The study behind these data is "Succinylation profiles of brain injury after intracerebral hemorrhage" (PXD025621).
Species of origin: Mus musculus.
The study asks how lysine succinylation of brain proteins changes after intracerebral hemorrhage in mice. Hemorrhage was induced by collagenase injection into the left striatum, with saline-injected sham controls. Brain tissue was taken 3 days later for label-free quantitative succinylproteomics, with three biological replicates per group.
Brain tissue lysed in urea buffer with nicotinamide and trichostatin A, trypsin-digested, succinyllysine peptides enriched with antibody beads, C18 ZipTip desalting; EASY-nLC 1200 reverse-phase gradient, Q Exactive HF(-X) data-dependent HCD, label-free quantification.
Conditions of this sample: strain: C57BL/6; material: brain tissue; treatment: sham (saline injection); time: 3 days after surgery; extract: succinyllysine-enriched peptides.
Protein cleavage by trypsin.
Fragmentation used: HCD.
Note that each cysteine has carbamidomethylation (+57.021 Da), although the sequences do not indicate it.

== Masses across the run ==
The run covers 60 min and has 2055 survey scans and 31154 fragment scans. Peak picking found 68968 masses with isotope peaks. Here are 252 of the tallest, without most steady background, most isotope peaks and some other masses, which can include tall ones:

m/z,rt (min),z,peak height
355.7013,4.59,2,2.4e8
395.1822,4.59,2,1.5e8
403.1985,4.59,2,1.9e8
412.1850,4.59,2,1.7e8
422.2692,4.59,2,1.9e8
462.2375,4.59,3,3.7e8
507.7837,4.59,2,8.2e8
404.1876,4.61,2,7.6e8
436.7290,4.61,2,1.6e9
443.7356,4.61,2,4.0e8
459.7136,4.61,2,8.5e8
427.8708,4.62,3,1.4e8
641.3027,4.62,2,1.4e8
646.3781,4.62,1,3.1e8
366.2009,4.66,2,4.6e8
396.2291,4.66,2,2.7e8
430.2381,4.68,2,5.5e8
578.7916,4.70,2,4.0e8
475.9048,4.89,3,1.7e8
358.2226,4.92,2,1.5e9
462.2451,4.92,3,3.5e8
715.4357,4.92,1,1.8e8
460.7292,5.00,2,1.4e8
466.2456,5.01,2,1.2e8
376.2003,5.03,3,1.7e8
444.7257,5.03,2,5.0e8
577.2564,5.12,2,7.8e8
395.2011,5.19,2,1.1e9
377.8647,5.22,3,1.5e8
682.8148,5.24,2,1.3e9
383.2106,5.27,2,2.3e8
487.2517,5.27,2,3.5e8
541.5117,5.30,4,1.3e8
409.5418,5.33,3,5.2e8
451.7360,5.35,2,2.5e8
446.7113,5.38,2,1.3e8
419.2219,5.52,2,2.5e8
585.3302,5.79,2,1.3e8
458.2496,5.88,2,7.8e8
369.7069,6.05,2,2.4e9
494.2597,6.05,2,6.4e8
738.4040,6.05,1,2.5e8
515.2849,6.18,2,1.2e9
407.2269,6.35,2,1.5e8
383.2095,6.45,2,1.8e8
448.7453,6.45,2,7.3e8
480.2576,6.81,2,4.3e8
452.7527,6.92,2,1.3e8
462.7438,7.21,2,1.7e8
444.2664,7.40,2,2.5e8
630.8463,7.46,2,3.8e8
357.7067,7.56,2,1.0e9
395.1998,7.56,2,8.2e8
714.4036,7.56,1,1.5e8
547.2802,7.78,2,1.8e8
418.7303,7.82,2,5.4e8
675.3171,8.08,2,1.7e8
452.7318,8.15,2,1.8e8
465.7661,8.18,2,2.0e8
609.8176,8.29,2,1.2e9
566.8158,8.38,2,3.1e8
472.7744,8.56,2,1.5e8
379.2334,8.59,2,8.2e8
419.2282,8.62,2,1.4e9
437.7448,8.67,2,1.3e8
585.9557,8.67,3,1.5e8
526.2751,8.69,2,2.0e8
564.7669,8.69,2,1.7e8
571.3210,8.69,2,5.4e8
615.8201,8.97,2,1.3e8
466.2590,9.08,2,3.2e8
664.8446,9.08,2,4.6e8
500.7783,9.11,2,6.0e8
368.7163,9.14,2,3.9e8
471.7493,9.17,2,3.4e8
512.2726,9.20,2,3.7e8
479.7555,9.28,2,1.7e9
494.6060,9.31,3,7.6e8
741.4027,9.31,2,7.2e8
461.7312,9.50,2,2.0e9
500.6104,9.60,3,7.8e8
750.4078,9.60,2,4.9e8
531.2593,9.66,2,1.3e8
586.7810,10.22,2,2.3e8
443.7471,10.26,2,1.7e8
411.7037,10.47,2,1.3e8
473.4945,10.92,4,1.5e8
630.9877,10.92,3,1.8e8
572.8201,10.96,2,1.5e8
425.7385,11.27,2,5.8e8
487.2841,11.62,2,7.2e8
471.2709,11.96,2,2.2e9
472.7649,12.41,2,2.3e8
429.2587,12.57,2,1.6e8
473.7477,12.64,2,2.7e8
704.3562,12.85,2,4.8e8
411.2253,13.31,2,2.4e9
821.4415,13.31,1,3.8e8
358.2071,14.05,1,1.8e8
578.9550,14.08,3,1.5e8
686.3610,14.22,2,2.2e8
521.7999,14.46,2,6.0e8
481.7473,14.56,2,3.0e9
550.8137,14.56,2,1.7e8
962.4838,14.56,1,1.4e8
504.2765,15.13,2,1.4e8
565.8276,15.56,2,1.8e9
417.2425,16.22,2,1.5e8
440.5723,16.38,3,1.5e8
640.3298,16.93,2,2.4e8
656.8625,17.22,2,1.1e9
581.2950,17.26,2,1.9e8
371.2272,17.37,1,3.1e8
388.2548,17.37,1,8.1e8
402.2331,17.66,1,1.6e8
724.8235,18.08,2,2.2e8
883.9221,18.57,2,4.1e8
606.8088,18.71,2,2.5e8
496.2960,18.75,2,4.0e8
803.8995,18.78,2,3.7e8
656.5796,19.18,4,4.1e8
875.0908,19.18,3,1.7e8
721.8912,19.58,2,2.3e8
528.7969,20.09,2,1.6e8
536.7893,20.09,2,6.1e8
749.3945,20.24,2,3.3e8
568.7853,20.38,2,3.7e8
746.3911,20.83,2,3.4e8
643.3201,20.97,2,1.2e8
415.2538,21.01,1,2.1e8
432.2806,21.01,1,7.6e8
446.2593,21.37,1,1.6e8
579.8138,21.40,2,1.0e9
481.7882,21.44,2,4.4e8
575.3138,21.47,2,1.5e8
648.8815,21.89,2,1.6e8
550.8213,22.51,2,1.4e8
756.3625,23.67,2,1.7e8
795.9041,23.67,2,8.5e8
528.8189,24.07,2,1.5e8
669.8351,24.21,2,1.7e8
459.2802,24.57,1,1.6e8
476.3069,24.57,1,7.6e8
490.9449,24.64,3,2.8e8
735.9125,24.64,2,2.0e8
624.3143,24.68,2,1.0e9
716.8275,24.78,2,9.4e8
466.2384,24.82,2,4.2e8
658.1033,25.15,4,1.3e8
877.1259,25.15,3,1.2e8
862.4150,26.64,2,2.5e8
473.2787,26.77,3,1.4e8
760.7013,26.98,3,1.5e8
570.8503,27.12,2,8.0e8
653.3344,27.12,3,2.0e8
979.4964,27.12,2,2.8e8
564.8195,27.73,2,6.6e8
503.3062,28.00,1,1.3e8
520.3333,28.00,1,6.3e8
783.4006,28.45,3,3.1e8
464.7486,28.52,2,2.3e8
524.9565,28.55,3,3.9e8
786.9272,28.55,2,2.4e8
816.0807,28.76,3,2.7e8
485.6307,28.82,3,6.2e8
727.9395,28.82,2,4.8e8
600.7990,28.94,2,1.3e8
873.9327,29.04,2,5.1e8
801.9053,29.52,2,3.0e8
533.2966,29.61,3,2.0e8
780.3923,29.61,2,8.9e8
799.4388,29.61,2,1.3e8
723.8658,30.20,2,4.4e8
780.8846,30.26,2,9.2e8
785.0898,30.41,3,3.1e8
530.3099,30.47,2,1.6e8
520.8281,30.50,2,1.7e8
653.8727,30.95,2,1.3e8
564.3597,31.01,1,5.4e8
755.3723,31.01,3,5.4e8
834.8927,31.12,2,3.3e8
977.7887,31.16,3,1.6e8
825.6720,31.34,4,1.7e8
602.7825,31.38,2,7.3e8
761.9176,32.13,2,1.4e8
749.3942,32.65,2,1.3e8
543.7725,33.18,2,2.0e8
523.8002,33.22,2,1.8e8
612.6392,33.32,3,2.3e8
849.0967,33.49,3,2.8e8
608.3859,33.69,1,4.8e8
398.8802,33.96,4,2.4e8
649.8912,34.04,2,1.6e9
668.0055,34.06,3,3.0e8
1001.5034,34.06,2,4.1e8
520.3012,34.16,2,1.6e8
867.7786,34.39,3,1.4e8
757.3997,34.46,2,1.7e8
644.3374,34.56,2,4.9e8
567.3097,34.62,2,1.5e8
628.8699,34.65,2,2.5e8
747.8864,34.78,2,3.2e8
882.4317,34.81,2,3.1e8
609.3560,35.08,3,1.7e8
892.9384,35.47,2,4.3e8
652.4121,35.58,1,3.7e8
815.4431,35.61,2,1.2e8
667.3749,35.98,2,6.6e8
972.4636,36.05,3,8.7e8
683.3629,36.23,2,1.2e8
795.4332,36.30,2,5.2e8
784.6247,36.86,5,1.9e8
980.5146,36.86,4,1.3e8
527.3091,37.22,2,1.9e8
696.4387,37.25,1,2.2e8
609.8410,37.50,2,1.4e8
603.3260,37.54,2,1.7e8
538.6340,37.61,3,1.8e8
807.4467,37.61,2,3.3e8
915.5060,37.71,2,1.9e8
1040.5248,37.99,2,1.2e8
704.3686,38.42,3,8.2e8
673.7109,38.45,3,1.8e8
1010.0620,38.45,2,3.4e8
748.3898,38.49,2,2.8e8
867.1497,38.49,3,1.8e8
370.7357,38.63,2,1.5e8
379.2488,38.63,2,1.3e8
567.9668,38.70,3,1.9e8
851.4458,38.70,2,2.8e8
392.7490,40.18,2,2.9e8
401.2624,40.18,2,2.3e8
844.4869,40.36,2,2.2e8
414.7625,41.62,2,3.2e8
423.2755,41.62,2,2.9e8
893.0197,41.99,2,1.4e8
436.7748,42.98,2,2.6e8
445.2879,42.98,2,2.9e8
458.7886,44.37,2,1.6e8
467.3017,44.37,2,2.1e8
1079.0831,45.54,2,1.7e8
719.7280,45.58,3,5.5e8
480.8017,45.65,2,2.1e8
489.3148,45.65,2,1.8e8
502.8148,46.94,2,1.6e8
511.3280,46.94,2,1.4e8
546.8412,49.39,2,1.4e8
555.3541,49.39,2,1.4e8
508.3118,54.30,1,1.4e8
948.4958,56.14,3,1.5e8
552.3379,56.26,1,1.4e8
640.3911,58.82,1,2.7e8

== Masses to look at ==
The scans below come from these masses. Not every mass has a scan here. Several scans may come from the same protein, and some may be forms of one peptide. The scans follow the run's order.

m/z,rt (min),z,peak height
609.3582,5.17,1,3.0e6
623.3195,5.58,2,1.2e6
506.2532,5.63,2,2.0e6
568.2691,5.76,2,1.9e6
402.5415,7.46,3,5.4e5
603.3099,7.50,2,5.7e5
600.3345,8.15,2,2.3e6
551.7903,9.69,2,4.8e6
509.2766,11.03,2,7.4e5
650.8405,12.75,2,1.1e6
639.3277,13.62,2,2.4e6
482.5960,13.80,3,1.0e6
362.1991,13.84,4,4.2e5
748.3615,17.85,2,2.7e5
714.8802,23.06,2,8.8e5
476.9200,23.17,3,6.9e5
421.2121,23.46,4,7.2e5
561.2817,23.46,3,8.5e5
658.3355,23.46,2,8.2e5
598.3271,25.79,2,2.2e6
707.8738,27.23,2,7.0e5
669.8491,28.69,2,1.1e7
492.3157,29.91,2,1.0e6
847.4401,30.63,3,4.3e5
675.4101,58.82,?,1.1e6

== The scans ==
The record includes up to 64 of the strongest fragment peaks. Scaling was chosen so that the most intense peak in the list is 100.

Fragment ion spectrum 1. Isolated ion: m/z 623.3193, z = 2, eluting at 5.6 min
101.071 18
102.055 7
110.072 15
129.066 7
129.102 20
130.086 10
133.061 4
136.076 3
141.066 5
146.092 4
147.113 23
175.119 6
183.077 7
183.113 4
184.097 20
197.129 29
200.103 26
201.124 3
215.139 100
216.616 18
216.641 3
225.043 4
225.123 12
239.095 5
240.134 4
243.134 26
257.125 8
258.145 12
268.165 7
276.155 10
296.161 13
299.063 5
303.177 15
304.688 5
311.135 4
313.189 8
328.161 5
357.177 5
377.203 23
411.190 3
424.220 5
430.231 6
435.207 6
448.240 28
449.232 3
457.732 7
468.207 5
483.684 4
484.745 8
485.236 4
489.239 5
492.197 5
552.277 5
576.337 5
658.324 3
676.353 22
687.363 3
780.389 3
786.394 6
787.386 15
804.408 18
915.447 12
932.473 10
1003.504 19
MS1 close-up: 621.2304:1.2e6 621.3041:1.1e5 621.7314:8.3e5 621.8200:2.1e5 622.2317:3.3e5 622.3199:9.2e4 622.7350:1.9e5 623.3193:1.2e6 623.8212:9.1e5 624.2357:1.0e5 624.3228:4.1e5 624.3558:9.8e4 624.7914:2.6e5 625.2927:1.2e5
Candidate: ELAQQK(succ)ATEK
Confidence: near certain
Lower-ranked matches: none in contention
From: MICOS complex subunit Mic60 (Immt, Q8CAQ8)
Identified fragments:
- imm. Q, 101.071
- a_1, 102.055
- y_1-18, 129.102
- y_1-17, 130.086
- y_1, 147.113
- internal AQ, 200.103
- a_2, 215.139
- b_2-18, 225.123
- b_2, 243.134
- internal QQ, 257.125
- y_2-18, 258.145
- y_2, 276.155
- b_3-18, 296.161
- internal LAQ, 313.189
- internal AQQ, 328.161
- internal QK(succ), 357.177
- y_3, 377.203
- b_4-18, 424.220
- y_4-18, 430.231
- y_4, 448.240
- y_7-18^2, 457.732
- internal QQK(succ), 485.236
- b_5-18, 552.277
- y_5, 676.353
- b_6-18, 780.389
- y_6-18, 786.394
- y_6-17, 787.386
- y_6, 804.408
- y_7-17, 915.447
- y_7, 932.473
- y_8, 1003.504

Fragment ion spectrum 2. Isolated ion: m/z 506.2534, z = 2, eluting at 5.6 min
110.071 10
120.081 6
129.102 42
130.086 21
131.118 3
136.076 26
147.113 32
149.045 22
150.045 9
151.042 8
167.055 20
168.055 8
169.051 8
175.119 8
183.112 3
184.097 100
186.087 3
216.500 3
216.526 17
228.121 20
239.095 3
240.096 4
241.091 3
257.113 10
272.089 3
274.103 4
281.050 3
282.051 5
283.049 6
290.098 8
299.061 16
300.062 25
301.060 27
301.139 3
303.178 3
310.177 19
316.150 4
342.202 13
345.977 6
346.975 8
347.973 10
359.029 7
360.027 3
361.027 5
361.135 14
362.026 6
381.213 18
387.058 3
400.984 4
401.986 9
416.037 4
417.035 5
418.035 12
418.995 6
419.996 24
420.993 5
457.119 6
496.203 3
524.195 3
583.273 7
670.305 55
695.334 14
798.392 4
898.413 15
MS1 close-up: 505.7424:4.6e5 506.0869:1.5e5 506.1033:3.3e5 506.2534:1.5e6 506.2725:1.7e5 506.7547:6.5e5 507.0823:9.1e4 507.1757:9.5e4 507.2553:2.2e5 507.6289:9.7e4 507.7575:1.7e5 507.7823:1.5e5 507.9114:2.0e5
Candidate: LK(succ)SSDAYK
Confidence: near certain
Lower-ranked matches: none in contention
From: Synaptosomal-associated protein 25 (Snap25, P60879)
Identified fragments:
- y_1-18, 129.102
- y_1-17, 130.086
- imm. Y, 136.076
- y_1, 147.113
- internal SSD-18, 272.089
- internal SDA, 274.103
- internal SSD, 290.098
- y_2, 310.177
- b_5^2, 316.150
- b_2, 342.202
- internal SSDA, 361.135
- y_3, 381.213
- y_5, 583.273
- y_6, 670.305
- y_7, 898.413

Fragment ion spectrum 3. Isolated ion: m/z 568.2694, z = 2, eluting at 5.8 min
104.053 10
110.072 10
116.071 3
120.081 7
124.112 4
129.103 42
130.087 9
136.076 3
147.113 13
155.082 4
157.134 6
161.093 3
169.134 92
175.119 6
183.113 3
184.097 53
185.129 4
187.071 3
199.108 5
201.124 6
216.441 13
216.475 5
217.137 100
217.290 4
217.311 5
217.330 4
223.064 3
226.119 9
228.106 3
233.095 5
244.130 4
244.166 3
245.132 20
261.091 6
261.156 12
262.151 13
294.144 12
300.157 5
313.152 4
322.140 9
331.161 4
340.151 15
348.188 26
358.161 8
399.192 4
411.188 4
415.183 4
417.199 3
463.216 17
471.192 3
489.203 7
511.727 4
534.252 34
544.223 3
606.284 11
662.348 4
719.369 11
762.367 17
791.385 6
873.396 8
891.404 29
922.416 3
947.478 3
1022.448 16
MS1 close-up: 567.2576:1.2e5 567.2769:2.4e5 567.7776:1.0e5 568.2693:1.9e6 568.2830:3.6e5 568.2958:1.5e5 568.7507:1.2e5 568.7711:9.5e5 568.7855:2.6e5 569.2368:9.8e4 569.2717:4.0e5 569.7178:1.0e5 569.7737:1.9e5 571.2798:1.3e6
Candidate: IMEK(succ)ADSNK
Confidence: near certain
Lower-ranked matches: none in contention
From: Synaptosomal-associated protein 25 (Snap25, P60879)
Identified fragments:
- imm. M, 104.053
- y_1-18, 129.103
- y_1-17, 130.087
- y_1, 147.113
- internal AD, 187.071
- a_2, 217.137
- internal ME-28, 233.095
- y_2-17, 244.130
- b_2, 245.132
- internal ME, 261.091
- y_2, 261.156
- internal K(succ)A, 300.157
- y_3-17, 331.161
- internal EK(succ)-18, 340.151
- y_3, 348.188
- internal EK(succ), 358.161
- internal K(succ)AD, 415.183
- y_4, 463.216
- internal MEK(succ)-18, 471.192
- internal MEK(succ), 489.203
- y_8^2, 511.727
- y_5, 534.252
- internal EK(succ)AD, 544.223
- y_6, 762.367
- y_7-18, 873.396
- y_7, 891.404
- y_8, 1022.448

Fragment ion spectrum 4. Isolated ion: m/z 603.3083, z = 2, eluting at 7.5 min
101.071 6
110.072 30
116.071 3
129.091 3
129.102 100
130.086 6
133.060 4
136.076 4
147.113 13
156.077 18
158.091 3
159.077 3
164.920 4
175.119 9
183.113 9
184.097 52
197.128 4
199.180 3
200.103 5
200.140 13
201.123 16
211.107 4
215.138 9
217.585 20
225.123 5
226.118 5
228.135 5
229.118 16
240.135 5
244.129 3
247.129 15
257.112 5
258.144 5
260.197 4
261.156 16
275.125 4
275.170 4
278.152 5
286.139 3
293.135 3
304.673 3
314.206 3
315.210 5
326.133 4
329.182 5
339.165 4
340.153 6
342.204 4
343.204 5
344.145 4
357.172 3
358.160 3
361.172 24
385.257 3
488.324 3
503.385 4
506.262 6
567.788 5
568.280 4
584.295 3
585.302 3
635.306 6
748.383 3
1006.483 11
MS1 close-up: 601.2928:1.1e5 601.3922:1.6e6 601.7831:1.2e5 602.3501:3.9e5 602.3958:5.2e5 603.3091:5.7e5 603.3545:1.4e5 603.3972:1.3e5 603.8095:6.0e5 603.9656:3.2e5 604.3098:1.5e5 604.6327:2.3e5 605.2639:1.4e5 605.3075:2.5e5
Candidate: AKEELEK(succ)MK
Confidence: very likely
Lower-ranked matches: none in contention
From: MICOS complex subunit Mic60 (Immt, Q8CAQ8)
Identified fragments:
- y_1-18, 129.102
- y_1-17, 130.086
- y_1, 147.113
- b_2-17, 183.113
- b_2, 200.140
- y_2, 278.152
- b_3, 329.182
- y_3, 506.262
- y_8^2, 567.788
- y_4, 635.306
- y_5, 748.383
- y_7, 1006.483

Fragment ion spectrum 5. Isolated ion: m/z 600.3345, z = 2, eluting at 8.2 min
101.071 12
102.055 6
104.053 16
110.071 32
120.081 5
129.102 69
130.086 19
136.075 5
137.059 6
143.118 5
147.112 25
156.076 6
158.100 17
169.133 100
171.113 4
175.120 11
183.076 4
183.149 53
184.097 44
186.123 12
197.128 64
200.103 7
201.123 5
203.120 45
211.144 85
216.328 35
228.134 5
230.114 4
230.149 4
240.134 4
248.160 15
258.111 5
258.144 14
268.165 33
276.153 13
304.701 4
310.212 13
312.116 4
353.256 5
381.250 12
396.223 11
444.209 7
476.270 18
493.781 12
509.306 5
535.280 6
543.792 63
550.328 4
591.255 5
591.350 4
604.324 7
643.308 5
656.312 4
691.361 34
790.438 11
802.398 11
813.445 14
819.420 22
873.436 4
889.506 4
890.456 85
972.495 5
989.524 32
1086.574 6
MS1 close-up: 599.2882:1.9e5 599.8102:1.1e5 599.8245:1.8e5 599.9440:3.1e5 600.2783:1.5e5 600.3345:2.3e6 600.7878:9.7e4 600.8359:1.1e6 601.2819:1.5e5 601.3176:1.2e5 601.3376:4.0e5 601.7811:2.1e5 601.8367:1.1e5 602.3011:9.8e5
Candidate: LPVAQSQK(succ)TK
Confidence: near certain
Lower-ranked matches: none in contention
From: MICOS complex subunit Mic60 (Immt, Q8CAQ8)
Identified fragments:
- imm. Q, 101.071
- y_1-18, 129.102
- y_1-17, 130.086
- internal VA-28, 143.118
- y_1, 147.112
- internal PV-28, 169.133
- internal VA, 171.113
- a_2, 183.149
- internal PV, 197.128
- internal AQ, 200.103
- b_2, 211.144
- y_2-18, 230.149
- y_2, 248.160
- internal PVA, 268.165
- b_3, 310.212
- a_4, 353.256
- b_4, 381.250
- internal PVAQ, 396.223
- internal SQK(succ), 444.209
- y_3, 476.270
- b_5, 509.306
- y_9-17^2, 535.280
- y_9^2, 543.792
- y_4, 604.324
- y_5, 691.361
- y_6-17, 802.398
- y_6, 819.420
- y_7-17, 873.436
- y_7, 890.456
- y_8-17, 972.495
- y_8, 989.524
- y_9, 1086.574

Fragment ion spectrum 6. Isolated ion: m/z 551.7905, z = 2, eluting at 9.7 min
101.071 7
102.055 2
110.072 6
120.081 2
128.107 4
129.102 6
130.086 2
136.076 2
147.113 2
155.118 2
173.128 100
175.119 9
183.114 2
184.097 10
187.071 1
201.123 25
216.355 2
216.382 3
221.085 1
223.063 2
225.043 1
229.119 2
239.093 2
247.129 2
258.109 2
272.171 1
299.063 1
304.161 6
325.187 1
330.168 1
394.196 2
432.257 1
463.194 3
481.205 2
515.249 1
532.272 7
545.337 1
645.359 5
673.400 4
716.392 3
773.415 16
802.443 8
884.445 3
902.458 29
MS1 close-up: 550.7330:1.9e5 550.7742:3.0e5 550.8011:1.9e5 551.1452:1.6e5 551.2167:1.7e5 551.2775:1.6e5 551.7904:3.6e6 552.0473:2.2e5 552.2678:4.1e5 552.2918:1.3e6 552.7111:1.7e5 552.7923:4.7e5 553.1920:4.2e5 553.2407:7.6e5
Candidate: TVEGALK(succ)ER
Confidence: near certain
Lower-ranked matches: none in contention
From: MICOS complex subunit Mic60 (Immt, Q8CAQ8)
Identified fragments:
- imm. E, 102.055
- a_2, 173.128
- y_1, 175.119
- b_2-18, 183.114
- internal EG, 187.071
- b_2, 201.123
- internal VE, 229.119
- internal EGA, 258.109
- y_2, 304.161
- b_3, 330.168
- y_3-17, 515.249
- y_3, 532.272
- y_4, 645.359
- y_5, 716.392
- y_6, 773.415
- y_7-18, 884.445
- y_7, 902.458

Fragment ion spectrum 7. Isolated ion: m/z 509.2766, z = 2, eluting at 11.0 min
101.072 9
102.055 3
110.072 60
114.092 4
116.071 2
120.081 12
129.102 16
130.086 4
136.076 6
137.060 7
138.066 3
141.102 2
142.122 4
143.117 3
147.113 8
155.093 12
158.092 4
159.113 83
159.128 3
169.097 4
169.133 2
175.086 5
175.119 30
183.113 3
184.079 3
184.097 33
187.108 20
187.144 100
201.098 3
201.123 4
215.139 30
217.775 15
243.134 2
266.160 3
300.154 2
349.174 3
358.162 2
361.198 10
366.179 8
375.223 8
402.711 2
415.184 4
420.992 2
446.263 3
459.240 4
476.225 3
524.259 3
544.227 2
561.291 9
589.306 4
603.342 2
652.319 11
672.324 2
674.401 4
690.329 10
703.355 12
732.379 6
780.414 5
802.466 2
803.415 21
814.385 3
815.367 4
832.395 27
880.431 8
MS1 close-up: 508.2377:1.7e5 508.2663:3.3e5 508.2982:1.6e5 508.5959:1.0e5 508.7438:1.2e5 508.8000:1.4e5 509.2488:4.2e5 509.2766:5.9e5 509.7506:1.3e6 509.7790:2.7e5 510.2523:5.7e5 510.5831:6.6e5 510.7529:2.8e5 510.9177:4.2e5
Candidate: TIIEDAK(succ)K
Confidence: very likely
Lower-ranked matches: none in contention
From: MICOS complex subunit Mic60 (Immt, Q8CAQ8)
Identified fragments:
- imm. E, 102.055
- y_1-18, 129.102
- y_1-17, 130.086
- y_1, 147.113
- a_2, 187.144
- b_2, 215.139
- internal IED, 358.162
- y_2, 375.223
- internal DAK(succ), 415.184
- y_3, 446.263
- internal EDAK(succ), 544.227
- y_4, 561.291
- y_5-18, 672.324
- y_5, 690.329
- y_6, 803.415

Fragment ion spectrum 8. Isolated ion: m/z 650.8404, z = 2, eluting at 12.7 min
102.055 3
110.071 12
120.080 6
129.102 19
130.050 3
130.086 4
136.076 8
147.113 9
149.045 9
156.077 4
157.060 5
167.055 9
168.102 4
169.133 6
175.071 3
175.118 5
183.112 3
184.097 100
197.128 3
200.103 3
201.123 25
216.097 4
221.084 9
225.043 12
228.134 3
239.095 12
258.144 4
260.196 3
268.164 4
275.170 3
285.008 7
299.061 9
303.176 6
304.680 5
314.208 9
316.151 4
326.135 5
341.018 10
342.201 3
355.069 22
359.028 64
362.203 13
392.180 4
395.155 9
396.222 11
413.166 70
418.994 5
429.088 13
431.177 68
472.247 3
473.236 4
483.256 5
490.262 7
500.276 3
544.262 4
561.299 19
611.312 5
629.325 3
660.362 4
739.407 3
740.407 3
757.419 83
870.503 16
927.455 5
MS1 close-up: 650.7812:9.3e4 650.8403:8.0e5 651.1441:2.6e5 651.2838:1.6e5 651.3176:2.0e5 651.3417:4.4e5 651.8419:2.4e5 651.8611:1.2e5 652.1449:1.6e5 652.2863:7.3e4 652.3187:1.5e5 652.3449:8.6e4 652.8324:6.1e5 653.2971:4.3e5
Candidate: DSK(succ)LPVAQSQK
Confidence: near certain
Lower-ranked matches: none in contention
From: MICOS complex subunit Mic60 (Immt, Q8CAQ8)
Identified fragments:
- y_1-18, 129.102
- y_1-17, 130.086
- y_1, 147.113
- internal PV-28, 169.133
- a_2, 175.071
- internal PV, 197.128
- internal AQ, 200.103
- internal QS, 216.097
- y_2-17, 258.144
- internal PVA, 268.164
- y_2, 275.170
- internal K(succ)L-28, 314.208
- internal SK(succ), 316.151
- internal K(succ)L, 342.201
- y_3, 362.203
- internal PVAQ, 396.222
- b_3-18, 413.166
- b_3, 431.177
- y_4-18, 472.247
- y_4-17, 473.236
- internal PVAQS, 483.256
- y_4, 490.262
- b_4, 544.262
- y_5, 561.299
- internal PVAQSQ, 611.312
- y_6, 660.362
- y_7-18, 739.407
- y_7, 757.419
- y_8, 870.503

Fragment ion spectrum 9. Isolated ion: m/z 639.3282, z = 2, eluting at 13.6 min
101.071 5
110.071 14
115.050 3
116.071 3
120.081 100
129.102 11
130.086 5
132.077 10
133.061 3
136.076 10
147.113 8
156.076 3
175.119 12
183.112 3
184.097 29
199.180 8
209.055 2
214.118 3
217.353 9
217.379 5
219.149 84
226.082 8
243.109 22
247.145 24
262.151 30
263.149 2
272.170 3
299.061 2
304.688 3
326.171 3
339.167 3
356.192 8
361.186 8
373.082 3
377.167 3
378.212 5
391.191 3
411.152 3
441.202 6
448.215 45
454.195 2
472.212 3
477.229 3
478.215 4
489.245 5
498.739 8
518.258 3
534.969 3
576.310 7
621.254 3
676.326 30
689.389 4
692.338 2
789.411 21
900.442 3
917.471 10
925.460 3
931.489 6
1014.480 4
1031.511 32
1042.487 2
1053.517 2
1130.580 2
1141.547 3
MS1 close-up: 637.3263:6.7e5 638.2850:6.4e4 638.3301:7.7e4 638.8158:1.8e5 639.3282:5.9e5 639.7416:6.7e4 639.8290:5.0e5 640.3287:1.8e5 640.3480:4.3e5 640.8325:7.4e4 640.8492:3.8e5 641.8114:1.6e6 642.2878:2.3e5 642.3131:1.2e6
Candidate: FVNQLK(succ)GESR
Confidence: near certain
Lower-ranked matches: none in contention
From: MICOS complex subunit Mic60 (Immt, Q8CAQ8)
Identified fragments:
- imm. Q, 101.071
- imm. F, 120.081
- y_1, 175.119
- internal VN, 214.118
- a_2, 219.149
- internal NQ, 243.109
- b_2, 247.145
- y_2, 262.151
- internal NQL, 356.192
- b_3, 361.186
- y_3, 391.191
- y_4, 448.215
- b_4, 489.245
- y_5, 676.326
- y_6, 789.411
- y_7-17, 900.442
- y_7, 917.471
- y_8-17, 1014.480
- y_8, 1031.511
- y_9, 1130.580

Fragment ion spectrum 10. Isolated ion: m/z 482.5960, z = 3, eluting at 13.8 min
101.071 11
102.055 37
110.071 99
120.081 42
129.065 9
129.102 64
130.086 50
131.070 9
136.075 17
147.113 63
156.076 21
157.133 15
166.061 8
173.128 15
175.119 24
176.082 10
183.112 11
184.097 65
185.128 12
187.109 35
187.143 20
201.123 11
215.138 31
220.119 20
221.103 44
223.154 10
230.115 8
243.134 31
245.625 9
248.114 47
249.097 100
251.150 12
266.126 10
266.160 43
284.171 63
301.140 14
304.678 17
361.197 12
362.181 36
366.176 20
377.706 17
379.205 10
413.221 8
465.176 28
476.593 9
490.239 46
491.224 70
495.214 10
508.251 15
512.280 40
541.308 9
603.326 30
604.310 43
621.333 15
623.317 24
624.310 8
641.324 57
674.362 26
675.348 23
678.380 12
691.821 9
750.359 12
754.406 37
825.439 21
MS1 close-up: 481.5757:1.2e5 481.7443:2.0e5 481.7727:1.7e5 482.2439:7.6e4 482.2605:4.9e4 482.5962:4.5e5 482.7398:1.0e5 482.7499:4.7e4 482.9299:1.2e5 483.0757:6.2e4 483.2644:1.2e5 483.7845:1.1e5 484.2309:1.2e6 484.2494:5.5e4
Candidate: QHIELALEK(succ)HK
Confidence: near certain
Lower-ranked matches: none in contention
From: MICOS complex subunit Mic60 (Immt, Q8CAQ8)
Identified fragments:
- a_1, 101.071
- imm. E, 102.055
- imm. H, 110.071
- y_1-18, 129.102
- y_1-17, 130.086
- y_1, 147.113
- internal LA-28, 157.133
- internal LA, 185.128
- internal IE-28, 215.138
- internal HI-28, 223.154
- internal IE, 243.134
- b_4-18^2, 245.625
- b_2-18, 248.114
- b_2-17, 249.097
- internal HI, 251.150
- b_2, 266.126
- y_2-18, 266.160
- y_2, 284.171
- b_3-18, 361.197
- b_3-17, 362.181
- internal K(succ)H, 366.176
- y_5^2, 377.706
- b_3, 379.205
- y_6^2, 413.221
- parent-18^3, 476.593
- b_4-18, 490.239
- b_4-17, 491.224
- b_4, 508.251
- y_3, 512.280
- b_5-18, 603.326
- b_5-17, 604.310
- b_5, 621.333
- y_4-18, 623.317
- y_4, 641.324
- b_6-18, 674.362
- b_6-17, 675.348
- y_5, 754.406
- y_6, 825.439

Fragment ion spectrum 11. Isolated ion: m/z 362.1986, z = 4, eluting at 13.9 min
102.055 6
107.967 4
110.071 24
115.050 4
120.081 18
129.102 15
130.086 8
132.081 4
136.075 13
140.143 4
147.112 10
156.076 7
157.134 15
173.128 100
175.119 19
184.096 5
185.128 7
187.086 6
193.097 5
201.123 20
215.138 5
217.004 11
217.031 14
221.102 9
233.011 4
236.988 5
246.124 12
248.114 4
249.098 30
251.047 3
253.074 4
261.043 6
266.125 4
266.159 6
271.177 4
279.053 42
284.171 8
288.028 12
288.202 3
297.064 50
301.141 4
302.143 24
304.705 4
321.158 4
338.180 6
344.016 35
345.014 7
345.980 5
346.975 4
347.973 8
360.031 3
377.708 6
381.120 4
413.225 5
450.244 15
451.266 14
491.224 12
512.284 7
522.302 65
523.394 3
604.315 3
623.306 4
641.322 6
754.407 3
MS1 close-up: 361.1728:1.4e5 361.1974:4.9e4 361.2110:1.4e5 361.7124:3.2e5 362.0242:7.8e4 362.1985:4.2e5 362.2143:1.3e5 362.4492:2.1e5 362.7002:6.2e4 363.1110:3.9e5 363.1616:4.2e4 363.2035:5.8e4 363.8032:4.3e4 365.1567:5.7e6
Same neutral mass as scan 10, in a different charge state and at about the same time. The peaks in common include scan 10's b_2, y_1, y_2, y_3, y_4, y_5, y_5^2 and y_6^2.
Candidate: QHIELALEK(succ)HK
Confidence: near certain
Lower-ranked matches: none in contention
From: MICOS complex subunit Mic60 (Immt, Q8CAQ8)
Identified fragments:
- imm. E, 102.055
- imm. H, 110.071
- y_1-18, 129.102
- y_1-17, 130.086
- y_1, 147.112
- b_2-18, 248.114
- b_2-17, 249.098
- b_2, 266.125
- y_2-18, 266.159
- y_2, 284.171
- y_5^2, 377.708
- y_6^2, 413.225
- b_4-17, 491.224
- y_3, 512.284
- y_4, 641.322
- y_5, 754.407

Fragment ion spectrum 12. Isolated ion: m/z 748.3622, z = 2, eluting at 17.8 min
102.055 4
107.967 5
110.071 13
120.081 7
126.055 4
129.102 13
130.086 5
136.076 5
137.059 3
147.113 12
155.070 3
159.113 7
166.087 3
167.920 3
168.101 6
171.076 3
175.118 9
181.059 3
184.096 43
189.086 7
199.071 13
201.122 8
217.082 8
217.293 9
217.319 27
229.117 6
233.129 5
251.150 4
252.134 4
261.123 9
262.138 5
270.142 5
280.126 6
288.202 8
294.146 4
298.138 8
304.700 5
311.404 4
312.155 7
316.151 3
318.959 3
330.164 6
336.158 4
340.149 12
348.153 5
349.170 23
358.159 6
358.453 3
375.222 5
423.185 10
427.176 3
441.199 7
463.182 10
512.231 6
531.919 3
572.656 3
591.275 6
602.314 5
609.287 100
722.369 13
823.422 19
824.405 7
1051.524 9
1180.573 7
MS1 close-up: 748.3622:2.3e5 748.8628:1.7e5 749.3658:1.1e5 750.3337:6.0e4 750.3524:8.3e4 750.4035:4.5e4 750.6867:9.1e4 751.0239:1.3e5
Candidate: ESVEK(succ)TIPYSDK
Confidence: near certain
Lower-ranked matches: none in contention
From: MICOS complex subunit Mic60 (Immt, Q8CAQ8)
Identified fragments:
- a_1, 102.055
- y_1-18, 129.102
- y_1-17, 130.086
- imm. Y, 136.076
- y_1, 147.113
- a_2, 189.086
- b_2-18, 199.071
- internal VE-28, 201.122
- b_2, 217.082
- internal VE, 229.117
- internal PY-28, 233.129
- internal PY, 261.123
- y_2, 262.138
- b_3-18, 298.138
- internal K(succ)T-18, 312.155
- b_3, 316.151
- internal K(succ)T, 330.164
- internal EK(succ)-18, 340.149
- internal PYS, 348.153
- y_3, 349.170
- internal EK(succ), 358.159
- b_4-18, 427.176
- internal PYSD, 463.182
- y_4, 512.231
- y_5-18, 591.275
- y_5, 609.287
- y_6, 722.369
- y_7, 823.422
- y_8, 1051.524
- y_9, 1180.573

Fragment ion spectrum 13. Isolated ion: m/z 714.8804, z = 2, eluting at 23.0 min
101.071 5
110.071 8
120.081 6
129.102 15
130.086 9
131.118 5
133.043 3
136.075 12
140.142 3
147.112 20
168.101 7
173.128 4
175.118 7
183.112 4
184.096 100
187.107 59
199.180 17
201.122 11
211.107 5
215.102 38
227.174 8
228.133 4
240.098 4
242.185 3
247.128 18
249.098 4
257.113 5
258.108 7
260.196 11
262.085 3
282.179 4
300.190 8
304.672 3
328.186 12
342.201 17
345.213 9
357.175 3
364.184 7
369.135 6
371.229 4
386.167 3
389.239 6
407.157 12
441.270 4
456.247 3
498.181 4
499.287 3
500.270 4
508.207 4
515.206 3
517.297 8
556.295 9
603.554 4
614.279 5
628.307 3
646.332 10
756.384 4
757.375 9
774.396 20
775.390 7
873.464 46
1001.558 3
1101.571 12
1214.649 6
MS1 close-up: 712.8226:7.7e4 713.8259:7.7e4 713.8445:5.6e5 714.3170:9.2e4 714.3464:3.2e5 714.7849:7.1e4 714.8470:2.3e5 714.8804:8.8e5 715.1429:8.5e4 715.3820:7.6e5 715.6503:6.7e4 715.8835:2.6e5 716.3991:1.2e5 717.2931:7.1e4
Candidate: DVLK(succ)VQEQELK
Confidence: near certain
Lower-ranked matches: none in contention
From: MICOS complex subunit Mic60 (Immt, Q8CAQ8)
Identified fragments:
- imm. Q, 101.071
- y_1-18, 129.102
- y_1-17, 130.086
- y_1, 147.112
- a_2, 187.107
- b_2, 215.102
- internal VQ, 228.133
- internal QE-18, 240.098
- y_2-18, 242.185
- internal QE, 258.108
- y_2, 260.196
- a_3, 300.190
- b_3, 328.186
- internal LK(succ), 342.201
- internal VQE, 357.175
- y_3-18, 371.229
- internal QEQ, 386.167
- y_3, 389.239
- internal VLK(succ), 441.270
- internal K(succ)VQ, 456.247
- y_4-18, 499.287
- y_4-17, 500.270
- internal QEQE, 515.206
- y_4, 517.297
- b_4, 556.295
- y_5, 646.332
- y_6-18, 756.384
- y_6-17, 757.375
- y_6, 774.396
- y_7, 873.464
- y_8, 1101.571
- y_9, 1214.649

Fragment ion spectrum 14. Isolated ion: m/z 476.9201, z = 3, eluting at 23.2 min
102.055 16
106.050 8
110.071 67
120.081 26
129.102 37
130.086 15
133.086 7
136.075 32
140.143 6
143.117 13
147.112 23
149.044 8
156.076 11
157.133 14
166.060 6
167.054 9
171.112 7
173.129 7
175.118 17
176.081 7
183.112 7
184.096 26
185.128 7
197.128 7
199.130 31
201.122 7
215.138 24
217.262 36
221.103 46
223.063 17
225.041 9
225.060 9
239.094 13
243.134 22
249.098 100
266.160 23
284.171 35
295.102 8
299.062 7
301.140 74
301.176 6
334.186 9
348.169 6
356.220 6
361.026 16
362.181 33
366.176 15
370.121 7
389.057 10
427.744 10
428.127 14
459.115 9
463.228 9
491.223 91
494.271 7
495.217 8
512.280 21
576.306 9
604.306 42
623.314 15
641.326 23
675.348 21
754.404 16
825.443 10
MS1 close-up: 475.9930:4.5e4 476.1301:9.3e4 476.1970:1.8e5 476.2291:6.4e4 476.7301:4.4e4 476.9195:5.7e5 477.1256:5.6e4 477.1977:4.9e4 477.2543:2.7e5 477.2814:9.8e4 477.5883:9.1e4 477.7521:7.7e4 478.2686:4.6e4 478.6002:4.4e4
Against scan 11, the neutral mass is about 17.03 Da lighter. Shared peaks include that scan's y_1, y_2, y_3, y_4 and y_5. Shifted by that mass: that scan's b_2 to 249.098.
Candidate: (pyro)-QHIELALEK(succ)HK
Confidence: near certain
Lower-ranked matches: none in contention
From: MICOS complex subunit Mic60 (Immt, Q8CAQ8)
Identified fragments:
- imm. E, 102.055
- imm. H, 110.071
- y_1-18, 129.102
- y_1-17, 130.086
- y_1, 147.112
- internal LA-28, 157.133
- internal LA, 185.128
- internal IE-28, 215.138
- a_2, 221.103
- internal IE, 243.134
- b_2, 249.098
- y_2-18, 266.160
- y_2, 284.171
- a_3, 334.186
- internal IEL, 356.220
- b_3, 362.181
- internal K(succ)H, 366.176
- a_4, 463.228
- b_4, 491.223
- y_3-18, 494.271
- internal EK(succ)H, 495.217
- y_3, 512.280
- b_5, 604.306
- y_4-18, 623.314
- y_4, 641.326
- b_6, 675.348
- y_5, 754.404
- y_6, 825.443

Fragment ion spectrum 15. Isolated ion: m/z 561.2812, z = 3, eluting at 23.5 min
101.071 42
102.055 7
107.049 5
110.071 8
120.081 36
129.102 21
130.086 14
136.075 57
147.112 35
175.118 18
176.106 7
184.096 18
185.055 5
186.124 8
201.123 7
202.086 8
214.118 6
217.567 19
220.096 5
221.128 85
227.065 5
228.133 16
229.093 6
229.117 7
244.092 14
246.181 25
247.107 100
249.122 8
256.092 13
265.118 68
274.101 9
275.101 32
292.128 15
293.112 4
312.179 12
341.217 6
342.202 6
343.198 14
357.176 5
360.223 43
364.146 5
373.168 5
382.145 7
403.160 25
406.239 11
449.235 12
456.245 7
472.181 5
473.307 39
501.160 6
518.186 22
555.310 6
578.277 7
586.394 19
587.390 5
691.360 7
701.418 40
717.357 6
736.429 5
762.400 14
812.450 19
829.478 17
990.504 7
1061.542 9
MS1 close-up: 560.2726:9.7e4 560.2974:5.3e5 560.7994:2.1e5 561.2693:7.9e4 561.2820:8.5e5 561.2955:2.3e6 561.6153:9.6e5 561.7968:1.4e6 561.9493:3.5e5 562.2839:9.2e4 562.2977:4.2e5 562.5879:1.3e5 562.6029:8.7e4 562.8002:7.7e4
Candidate: TFDSAVAK(succ)ALEHHR
Confidence: near certain
Lower-ranked matches: none in contention
From: MICOS complex subunit Mic60 (Immt, Q8CAQ8)
Identified fragments:
- imm. E, 102.055
- imm. H, 110.071
- imm. F, 120.081
- y_1, 175.118
- a_2, 221.128
- b_2, 249.122
- internal DSA-18, 256.092
- internal DSA, 274.101
- y_2, 312.179
- b_3, 364.146
- internal DSAV, 373.168
- y_3, 449.235
- y_4, 578.277
- y_5, 691.360
- y_12^2, 717.357
- y_6, 762.400
- y_7, 990.504
- y_8, 1061.542

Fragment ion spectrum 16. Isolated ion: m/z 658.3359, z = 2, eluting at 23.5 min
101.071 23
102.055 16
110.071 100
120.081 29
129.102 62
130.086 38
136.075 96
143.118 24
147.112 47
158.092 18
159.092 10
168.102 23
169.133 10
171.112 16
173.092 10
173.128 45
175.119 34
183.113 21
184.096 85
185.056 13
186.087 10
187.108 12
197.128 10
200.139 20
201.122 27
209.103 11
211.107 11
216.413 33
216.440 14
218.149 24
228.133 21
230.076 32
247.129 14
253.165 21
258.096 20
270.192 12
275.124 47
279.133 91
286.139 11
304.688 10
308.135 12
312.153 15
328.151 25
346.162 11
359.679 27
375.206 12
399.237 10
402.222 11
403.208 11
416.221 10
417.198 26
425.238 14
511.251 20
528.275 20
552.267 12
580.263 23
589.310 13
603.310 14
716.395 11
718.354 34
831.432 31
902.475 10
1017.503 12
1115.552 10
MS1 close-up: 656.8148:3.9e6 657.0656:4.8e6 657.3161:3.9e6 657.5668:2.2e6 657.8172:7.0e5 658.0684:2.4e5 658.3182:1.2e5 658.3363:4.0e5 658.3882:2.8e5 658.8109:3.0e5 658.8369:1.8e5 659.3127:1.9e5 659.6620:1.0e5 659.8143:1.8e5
Candidate: VAQDWLK(succ)EAR
Confidence: very likely
Lower-ranked matches: none in contention
From: MICOS complex subunit Mic60 (Immt, Q8CAQ8)
Identified fragments:
- imm. Q, 101.071
- imm. E, 102.055
- a_2, 143.118
- y_1-17, 158.092
- imm. W, 159.092
- b_2, 171.112
- y_1, 175.119
- y_4, 603.310
- y_5, 716.395
- y_6, 902.475
- y_7, 1017.503

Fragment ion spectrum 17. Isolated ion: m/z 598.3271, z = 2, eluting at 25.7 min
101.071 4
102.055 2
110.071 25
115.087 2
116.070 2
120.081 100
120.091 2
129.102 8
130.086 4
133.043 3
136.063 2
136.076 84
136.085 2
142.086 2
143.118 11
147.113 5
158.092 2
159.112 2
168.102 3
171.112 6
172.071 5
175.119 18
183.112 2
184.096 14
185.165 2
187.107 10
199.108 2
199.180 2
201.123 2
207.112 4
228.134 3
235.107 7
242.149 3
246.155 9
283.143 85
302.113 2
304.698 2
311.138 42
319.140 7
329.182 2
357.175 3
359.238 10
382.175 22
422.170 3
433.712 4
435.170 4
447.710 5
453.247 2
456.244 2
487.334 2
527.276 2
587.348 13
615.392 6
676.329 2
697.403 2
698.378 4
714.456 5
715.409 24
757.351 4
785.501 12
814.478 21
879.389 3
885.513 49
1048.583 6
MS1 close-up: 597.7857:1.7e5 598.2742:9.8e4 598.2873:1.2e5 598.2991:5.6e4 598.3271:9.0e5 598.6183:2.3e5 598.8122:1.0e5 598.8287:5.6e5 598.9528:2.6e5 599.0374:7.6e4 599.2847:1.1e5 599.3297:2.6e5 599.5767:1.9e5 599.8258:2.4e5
Candidate: FYAVQK(succ)LAR
Confidence: near certain
Lower-ranked matches: none in contention
From: MICOS complex subunit Mic60 (Immt, Q8CAQ8)
Identified fragments:
- imm. Q, 101.071
- imm. F, 120.081
- imm. Y, 136.076
- internal AV-28, 143.118
- y_1-17, 158.092
- internal AV, 171.112
- y_1, 175.119
- internal YA-28, 207.112
- internal VQ, 228.134
- internal YA, 235.107
- y_2, 246.155
- a_2, 283.143
- b_2, 311.138
- internal QK(succ)-28, 329.182
- internal QK(succ), 357.175
- y_3, 359.238
- b_3, 382.175
- internal VQK(succ), 456.244
- y_4, 587.348
- y_5-17, 698.378
- y_5, 715.409
- y_6, 814.478
- y_7, 885.513
- y_8, 1048.583

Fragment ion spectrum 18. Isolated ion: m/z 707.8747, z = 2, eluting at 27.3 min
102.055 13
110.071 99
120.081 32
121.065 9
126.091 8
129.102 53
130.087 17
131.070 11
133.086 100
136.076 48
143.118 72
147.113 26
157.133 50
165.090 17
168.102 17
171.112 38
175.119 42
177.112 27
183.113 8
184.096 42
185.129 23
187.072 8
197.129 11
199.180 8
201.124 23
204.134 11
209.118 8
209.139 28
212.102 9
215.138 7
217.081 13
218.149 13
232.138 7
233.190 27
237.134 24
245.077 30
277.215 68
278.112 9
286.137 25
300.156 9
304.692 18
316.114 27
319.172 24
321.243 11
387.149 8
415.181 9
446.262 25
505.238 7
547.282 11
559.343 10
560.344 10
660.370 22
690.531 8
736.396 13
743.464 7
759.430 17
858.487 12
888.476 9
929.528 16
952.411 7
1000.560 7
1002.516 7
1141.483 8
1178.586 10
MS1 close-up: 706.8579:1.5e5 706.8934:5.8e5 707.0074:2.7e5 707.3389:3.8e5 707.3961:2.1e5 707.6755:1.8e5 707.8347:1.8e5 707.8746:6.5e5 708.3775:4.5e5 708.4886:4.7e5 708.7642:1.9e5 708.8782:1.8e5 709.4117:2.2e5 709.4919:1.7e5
Candidate: AVDEAADALLK(succ)AK
Confidence: near certain
Lower-ranked matches: none in contention
From: MICOS complex subunit Mic60 (Immt, Q8CAQ8)
Identified fragments:
- imm. E, 102.055
- y_1-18, 129.102
- y_1-17, 130.087
- a_2, 143.118
- y_1, 147.113
- b_2, 171.112
- y_2-17, 201.124
- y_2, 218.149
- b_3, 286.137
- internal DAL, 300.156
- internal DEA, 316.114
- internal DEAA, 387.149
- b_4, 415.181
- y_3, 446.262
- y_4, 559.343
- y_6, 743.464
- y_7, 858.487
- y_8, 929.528
- y_9, 1000.560

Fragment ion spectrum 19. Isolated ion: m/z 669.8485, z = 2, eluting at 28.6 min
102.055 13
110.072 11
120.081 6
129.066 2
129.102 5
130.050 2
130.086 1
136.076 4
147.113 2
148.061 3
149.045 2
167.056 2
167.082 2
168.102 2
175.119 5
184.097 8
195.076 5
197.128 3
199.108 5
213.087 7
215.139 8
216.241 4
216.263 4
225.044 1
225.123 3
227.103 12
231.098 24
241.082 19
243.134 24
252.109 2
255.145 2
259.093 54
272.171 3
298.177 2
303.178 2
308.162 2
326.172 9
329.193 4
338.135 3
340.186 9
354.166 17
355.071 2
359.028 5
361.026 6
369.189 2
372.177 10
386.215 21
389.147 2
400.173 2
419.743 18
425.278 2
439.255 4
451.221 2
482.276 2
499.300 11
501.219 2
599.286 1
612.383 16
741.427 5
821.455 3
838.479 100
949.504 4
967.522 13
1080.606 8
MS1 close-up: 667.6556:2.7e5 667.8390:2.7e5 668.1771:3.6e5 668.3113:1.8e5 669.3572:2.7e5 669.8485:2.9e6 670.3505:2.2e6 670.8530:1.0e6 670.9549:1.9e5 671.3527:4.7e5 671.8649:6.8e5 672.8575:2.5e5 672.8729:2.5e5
Candidate: EELEPELLGGPR
Confidence: near certain
Lower-ranked matches: none in contention
From: Low-density lipoprotein receptor-related protein 11 (Lrp11, Q8CB67)
Identified fragments:
- a_1, 102.055
- y_1, 175.119
- internal EP-28, 199.108
- internal EL-28, 215.139
- internal EL-18, 225.123
- internal EP, 227.103
- a_2, 231.098
- b_2-18, 241.082
- internal EL, 243.134
- y_2-17, 255.145
- b_2, 259.093
- y_2, 272.171
- y_3, 329.193
- internal LEP, 340.186
- b_3-18, 354.166
- y_4-17, 369.189
- b_3, 372.177
- y_4, 386.215
- y_8^2, 419.743
- y_5-17, 482.276
- y_5, 499.300
- b_4, 501.219
- y_6, 612.383
- y_7, 741.427
- y_8-17, 821.455
- y_8, 838.479
- y_9-18, 949.504
- y_9, 967.522
- y_10, 1080.606

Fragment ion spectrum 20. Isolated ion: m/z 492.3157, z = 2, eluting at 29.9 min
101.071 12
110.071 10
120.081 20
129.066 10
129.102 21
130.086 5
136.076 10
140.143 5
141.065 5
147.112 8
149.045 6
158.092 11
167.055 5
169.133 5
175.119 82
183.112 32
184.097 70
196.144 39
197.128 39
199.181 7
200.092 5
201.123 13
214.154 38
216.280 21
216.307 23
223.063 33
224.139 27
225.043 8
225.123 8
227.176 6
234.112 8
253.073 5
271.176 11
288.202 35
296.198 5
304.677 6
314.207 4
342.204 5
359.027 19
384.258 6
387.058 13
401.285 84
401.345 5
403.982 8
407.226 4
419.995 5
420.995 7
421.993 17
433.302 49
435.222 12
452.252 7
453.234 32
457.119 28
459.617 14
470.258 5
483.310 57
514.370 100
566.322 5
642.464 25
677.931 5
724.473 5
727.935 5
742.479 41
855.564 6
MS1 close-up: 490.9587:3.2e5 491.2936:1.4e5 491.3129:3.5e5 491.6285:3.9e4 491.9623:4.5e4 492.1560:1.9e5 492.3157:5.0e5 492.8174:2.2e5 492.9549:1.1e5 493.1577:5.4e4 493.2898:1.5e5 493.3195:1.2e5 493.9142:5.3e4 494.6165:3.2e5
Candidate: AGLVELLLR
Confidence: very likely
Lower-ranked matches: none in contention
From: Beta-2-syntrophin (Sntb2, Q61235)
Identified fragments:
- a_2, 101.071
- b_2, 129.066
- y_1-17, 158.092
- y_1, 175.119
- internal LL-28, 199.181
- a_3, 214.154
- b_3-18, 224.139
- internal LL, 227.176
- y_2-17, 271.176
- y_2, 288.202
- internal LVE, 342.204
- y_3-17, 384.258
- y_3, 401.285
- b_5-18, 452.252
- b_5, 470.258
- parent-18^2, 483.310
- y_4, 514.370
- y_6-18, 724.473
- y_6, 742.479
- y_7, 855.564

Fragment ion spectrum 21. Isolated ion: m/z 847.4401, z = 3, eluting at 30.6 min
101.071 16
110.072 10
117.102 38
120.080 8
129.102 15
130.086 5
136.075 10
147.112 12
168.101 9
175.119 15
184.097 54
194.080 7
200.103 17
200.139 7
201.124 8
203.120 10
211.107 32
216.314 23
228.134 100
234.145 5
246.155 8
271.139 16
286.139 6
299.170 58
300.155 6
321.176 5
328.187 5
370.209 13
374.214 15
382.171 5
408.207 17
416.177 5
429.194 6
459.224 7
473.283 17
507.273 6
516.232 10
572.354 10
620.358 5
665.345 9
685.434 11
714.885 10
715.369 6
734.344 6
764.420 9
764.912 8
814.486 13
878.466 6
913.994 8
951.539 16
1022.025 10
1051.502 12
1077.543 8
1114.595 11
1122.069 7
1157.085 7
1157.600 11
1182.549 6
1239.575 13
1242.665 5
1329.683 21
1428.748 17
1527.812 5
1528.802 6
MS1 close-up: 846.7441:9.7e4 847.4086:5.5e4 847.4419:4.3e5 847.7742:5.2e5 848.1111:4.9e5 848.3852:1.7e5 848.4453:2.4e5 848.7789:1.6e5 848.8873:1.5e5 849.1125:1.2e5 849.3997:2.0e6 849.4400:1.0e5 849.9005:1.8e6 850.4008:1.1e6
Candidate: VQAAQSEAK(succ)VVSQYHELVVQAR
Confidence: near certain
Lower-ranked matches: none in contention
From: MICOS complex subunit Mic60 (Immt, Q8CAQ8)
Identified fragments:
- imm. Q, 101.071
- imm. H, 110.072
- imm. Y, 136.075
- y_1, 175.119
- internal QA, 200.103
- a_2, 200.139
- b_2-17, 211.107
- b_2, 228.134
- y_2, 246.155
- internal QAA, 271.139
- b_3, 299.170
- internal AK(succ), 300.155
- internal K(succ)V, 328.187
- b_4, 370.209
- y_3, 374.214
- internal AQSE, 416.177
- internal EAK(succ), 429.194
- y_4, 473.283
- internal SEAK(succ), 516.232
- y_5, 572.354
- y_11^2, 665.345
- y_6, 685.434
- y_12^2, 714.885
- y_13^2, 764.420
- y_7, 814.486
- y_14^2, 878.466
- y_15^2, 913.994
- y_8, 951.539
- y_17^2, 1022.025
- y_18-17^2, 1077.543
- y_9, 1114.595
- y_20^2, 1157.085
- y_10, 1242.665
- y_11, 1329.683
- y_12, 1428.748
- y_13, 1527.812

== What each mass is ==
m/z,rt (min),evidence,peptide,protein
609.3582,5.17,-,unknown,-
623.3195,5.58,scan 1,ELAQQK(succ)ATEK,Immt
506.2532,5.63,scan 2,LK(succ)SSDAYK,Snap25
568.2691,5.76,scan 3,IMEK(succ)ADSNK,Snap25
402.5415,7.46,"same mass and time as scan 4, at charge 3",AKEELEK(succ)MK,Immt
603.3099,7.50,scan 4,AKEELEK(succ)MK,Immt
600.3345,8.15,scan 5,LPVAQSQK(succ)TK,Immt
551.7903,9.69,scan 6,TVEGALK(succ)ER,Immt
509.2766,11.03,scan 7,TIIEDAK(succ)K,Immt
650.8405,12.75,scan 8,DSK(succ)LPVAQSQK,Immt
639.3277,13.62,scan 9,FVNQLK(succ)GESR,Immt
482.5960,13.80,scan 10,QHIELALEK(succ)HK,Immt
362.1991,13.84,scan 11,QHIELALEK(succ)HK,Immt
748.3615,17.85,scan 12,ESVEK(succ)TIPYSDK,Immt
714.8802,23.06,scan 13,DVLK(succ)VQEQELK,Immt
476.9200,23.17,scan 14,(pyro)-QHIELALEK(succ)HK,Immt
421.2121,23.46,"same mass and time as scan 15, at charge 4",TFDSAVAK(succ)ALEHHR,Immt
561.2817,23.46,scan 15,TFDSAVAK(succ)ALEHHR,Immt
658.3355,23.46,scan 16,VAQDWLK(succ)EAR,Immt
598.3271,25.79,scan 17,FYAVQK(succ)LAR,Immt
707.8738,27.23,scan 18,AVDEAADALLK(succ)AK,Immt
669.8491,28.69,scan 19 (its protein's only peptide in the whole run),EELEPELLGGPR,Lrp11 (rests on one peptide)
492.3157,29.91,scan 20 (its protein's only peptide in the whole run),AGLVELLLR,Sntb2 (rests on one peptide)
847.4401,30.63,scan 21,VQAAQSEAK(succ)VVSQYHELVVQAR,Immt
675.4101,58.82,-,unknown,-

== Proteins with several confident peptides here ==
- Scans 1, 4, 5, 6, 7, 8, 9, 10, 11, 12, 13, 14, 15, 16, 17, 18 and 21: 15 peptides of MICOS complex subunit Mic60 (Immt, Q8CAQ8). These scans cover residues 73-84, 120-132, 275-283, 286-313, 344-365, 417-437, 443-456, 495-505, 634-642, 708-717 and 719-728 of its 757 residues.
- Scans 2 and 3: 2 peptides of Synaptosomal-associated protein 25 (Snap25, P60879). These scans cover residues 95-102 and 181-189 of its 206 residues.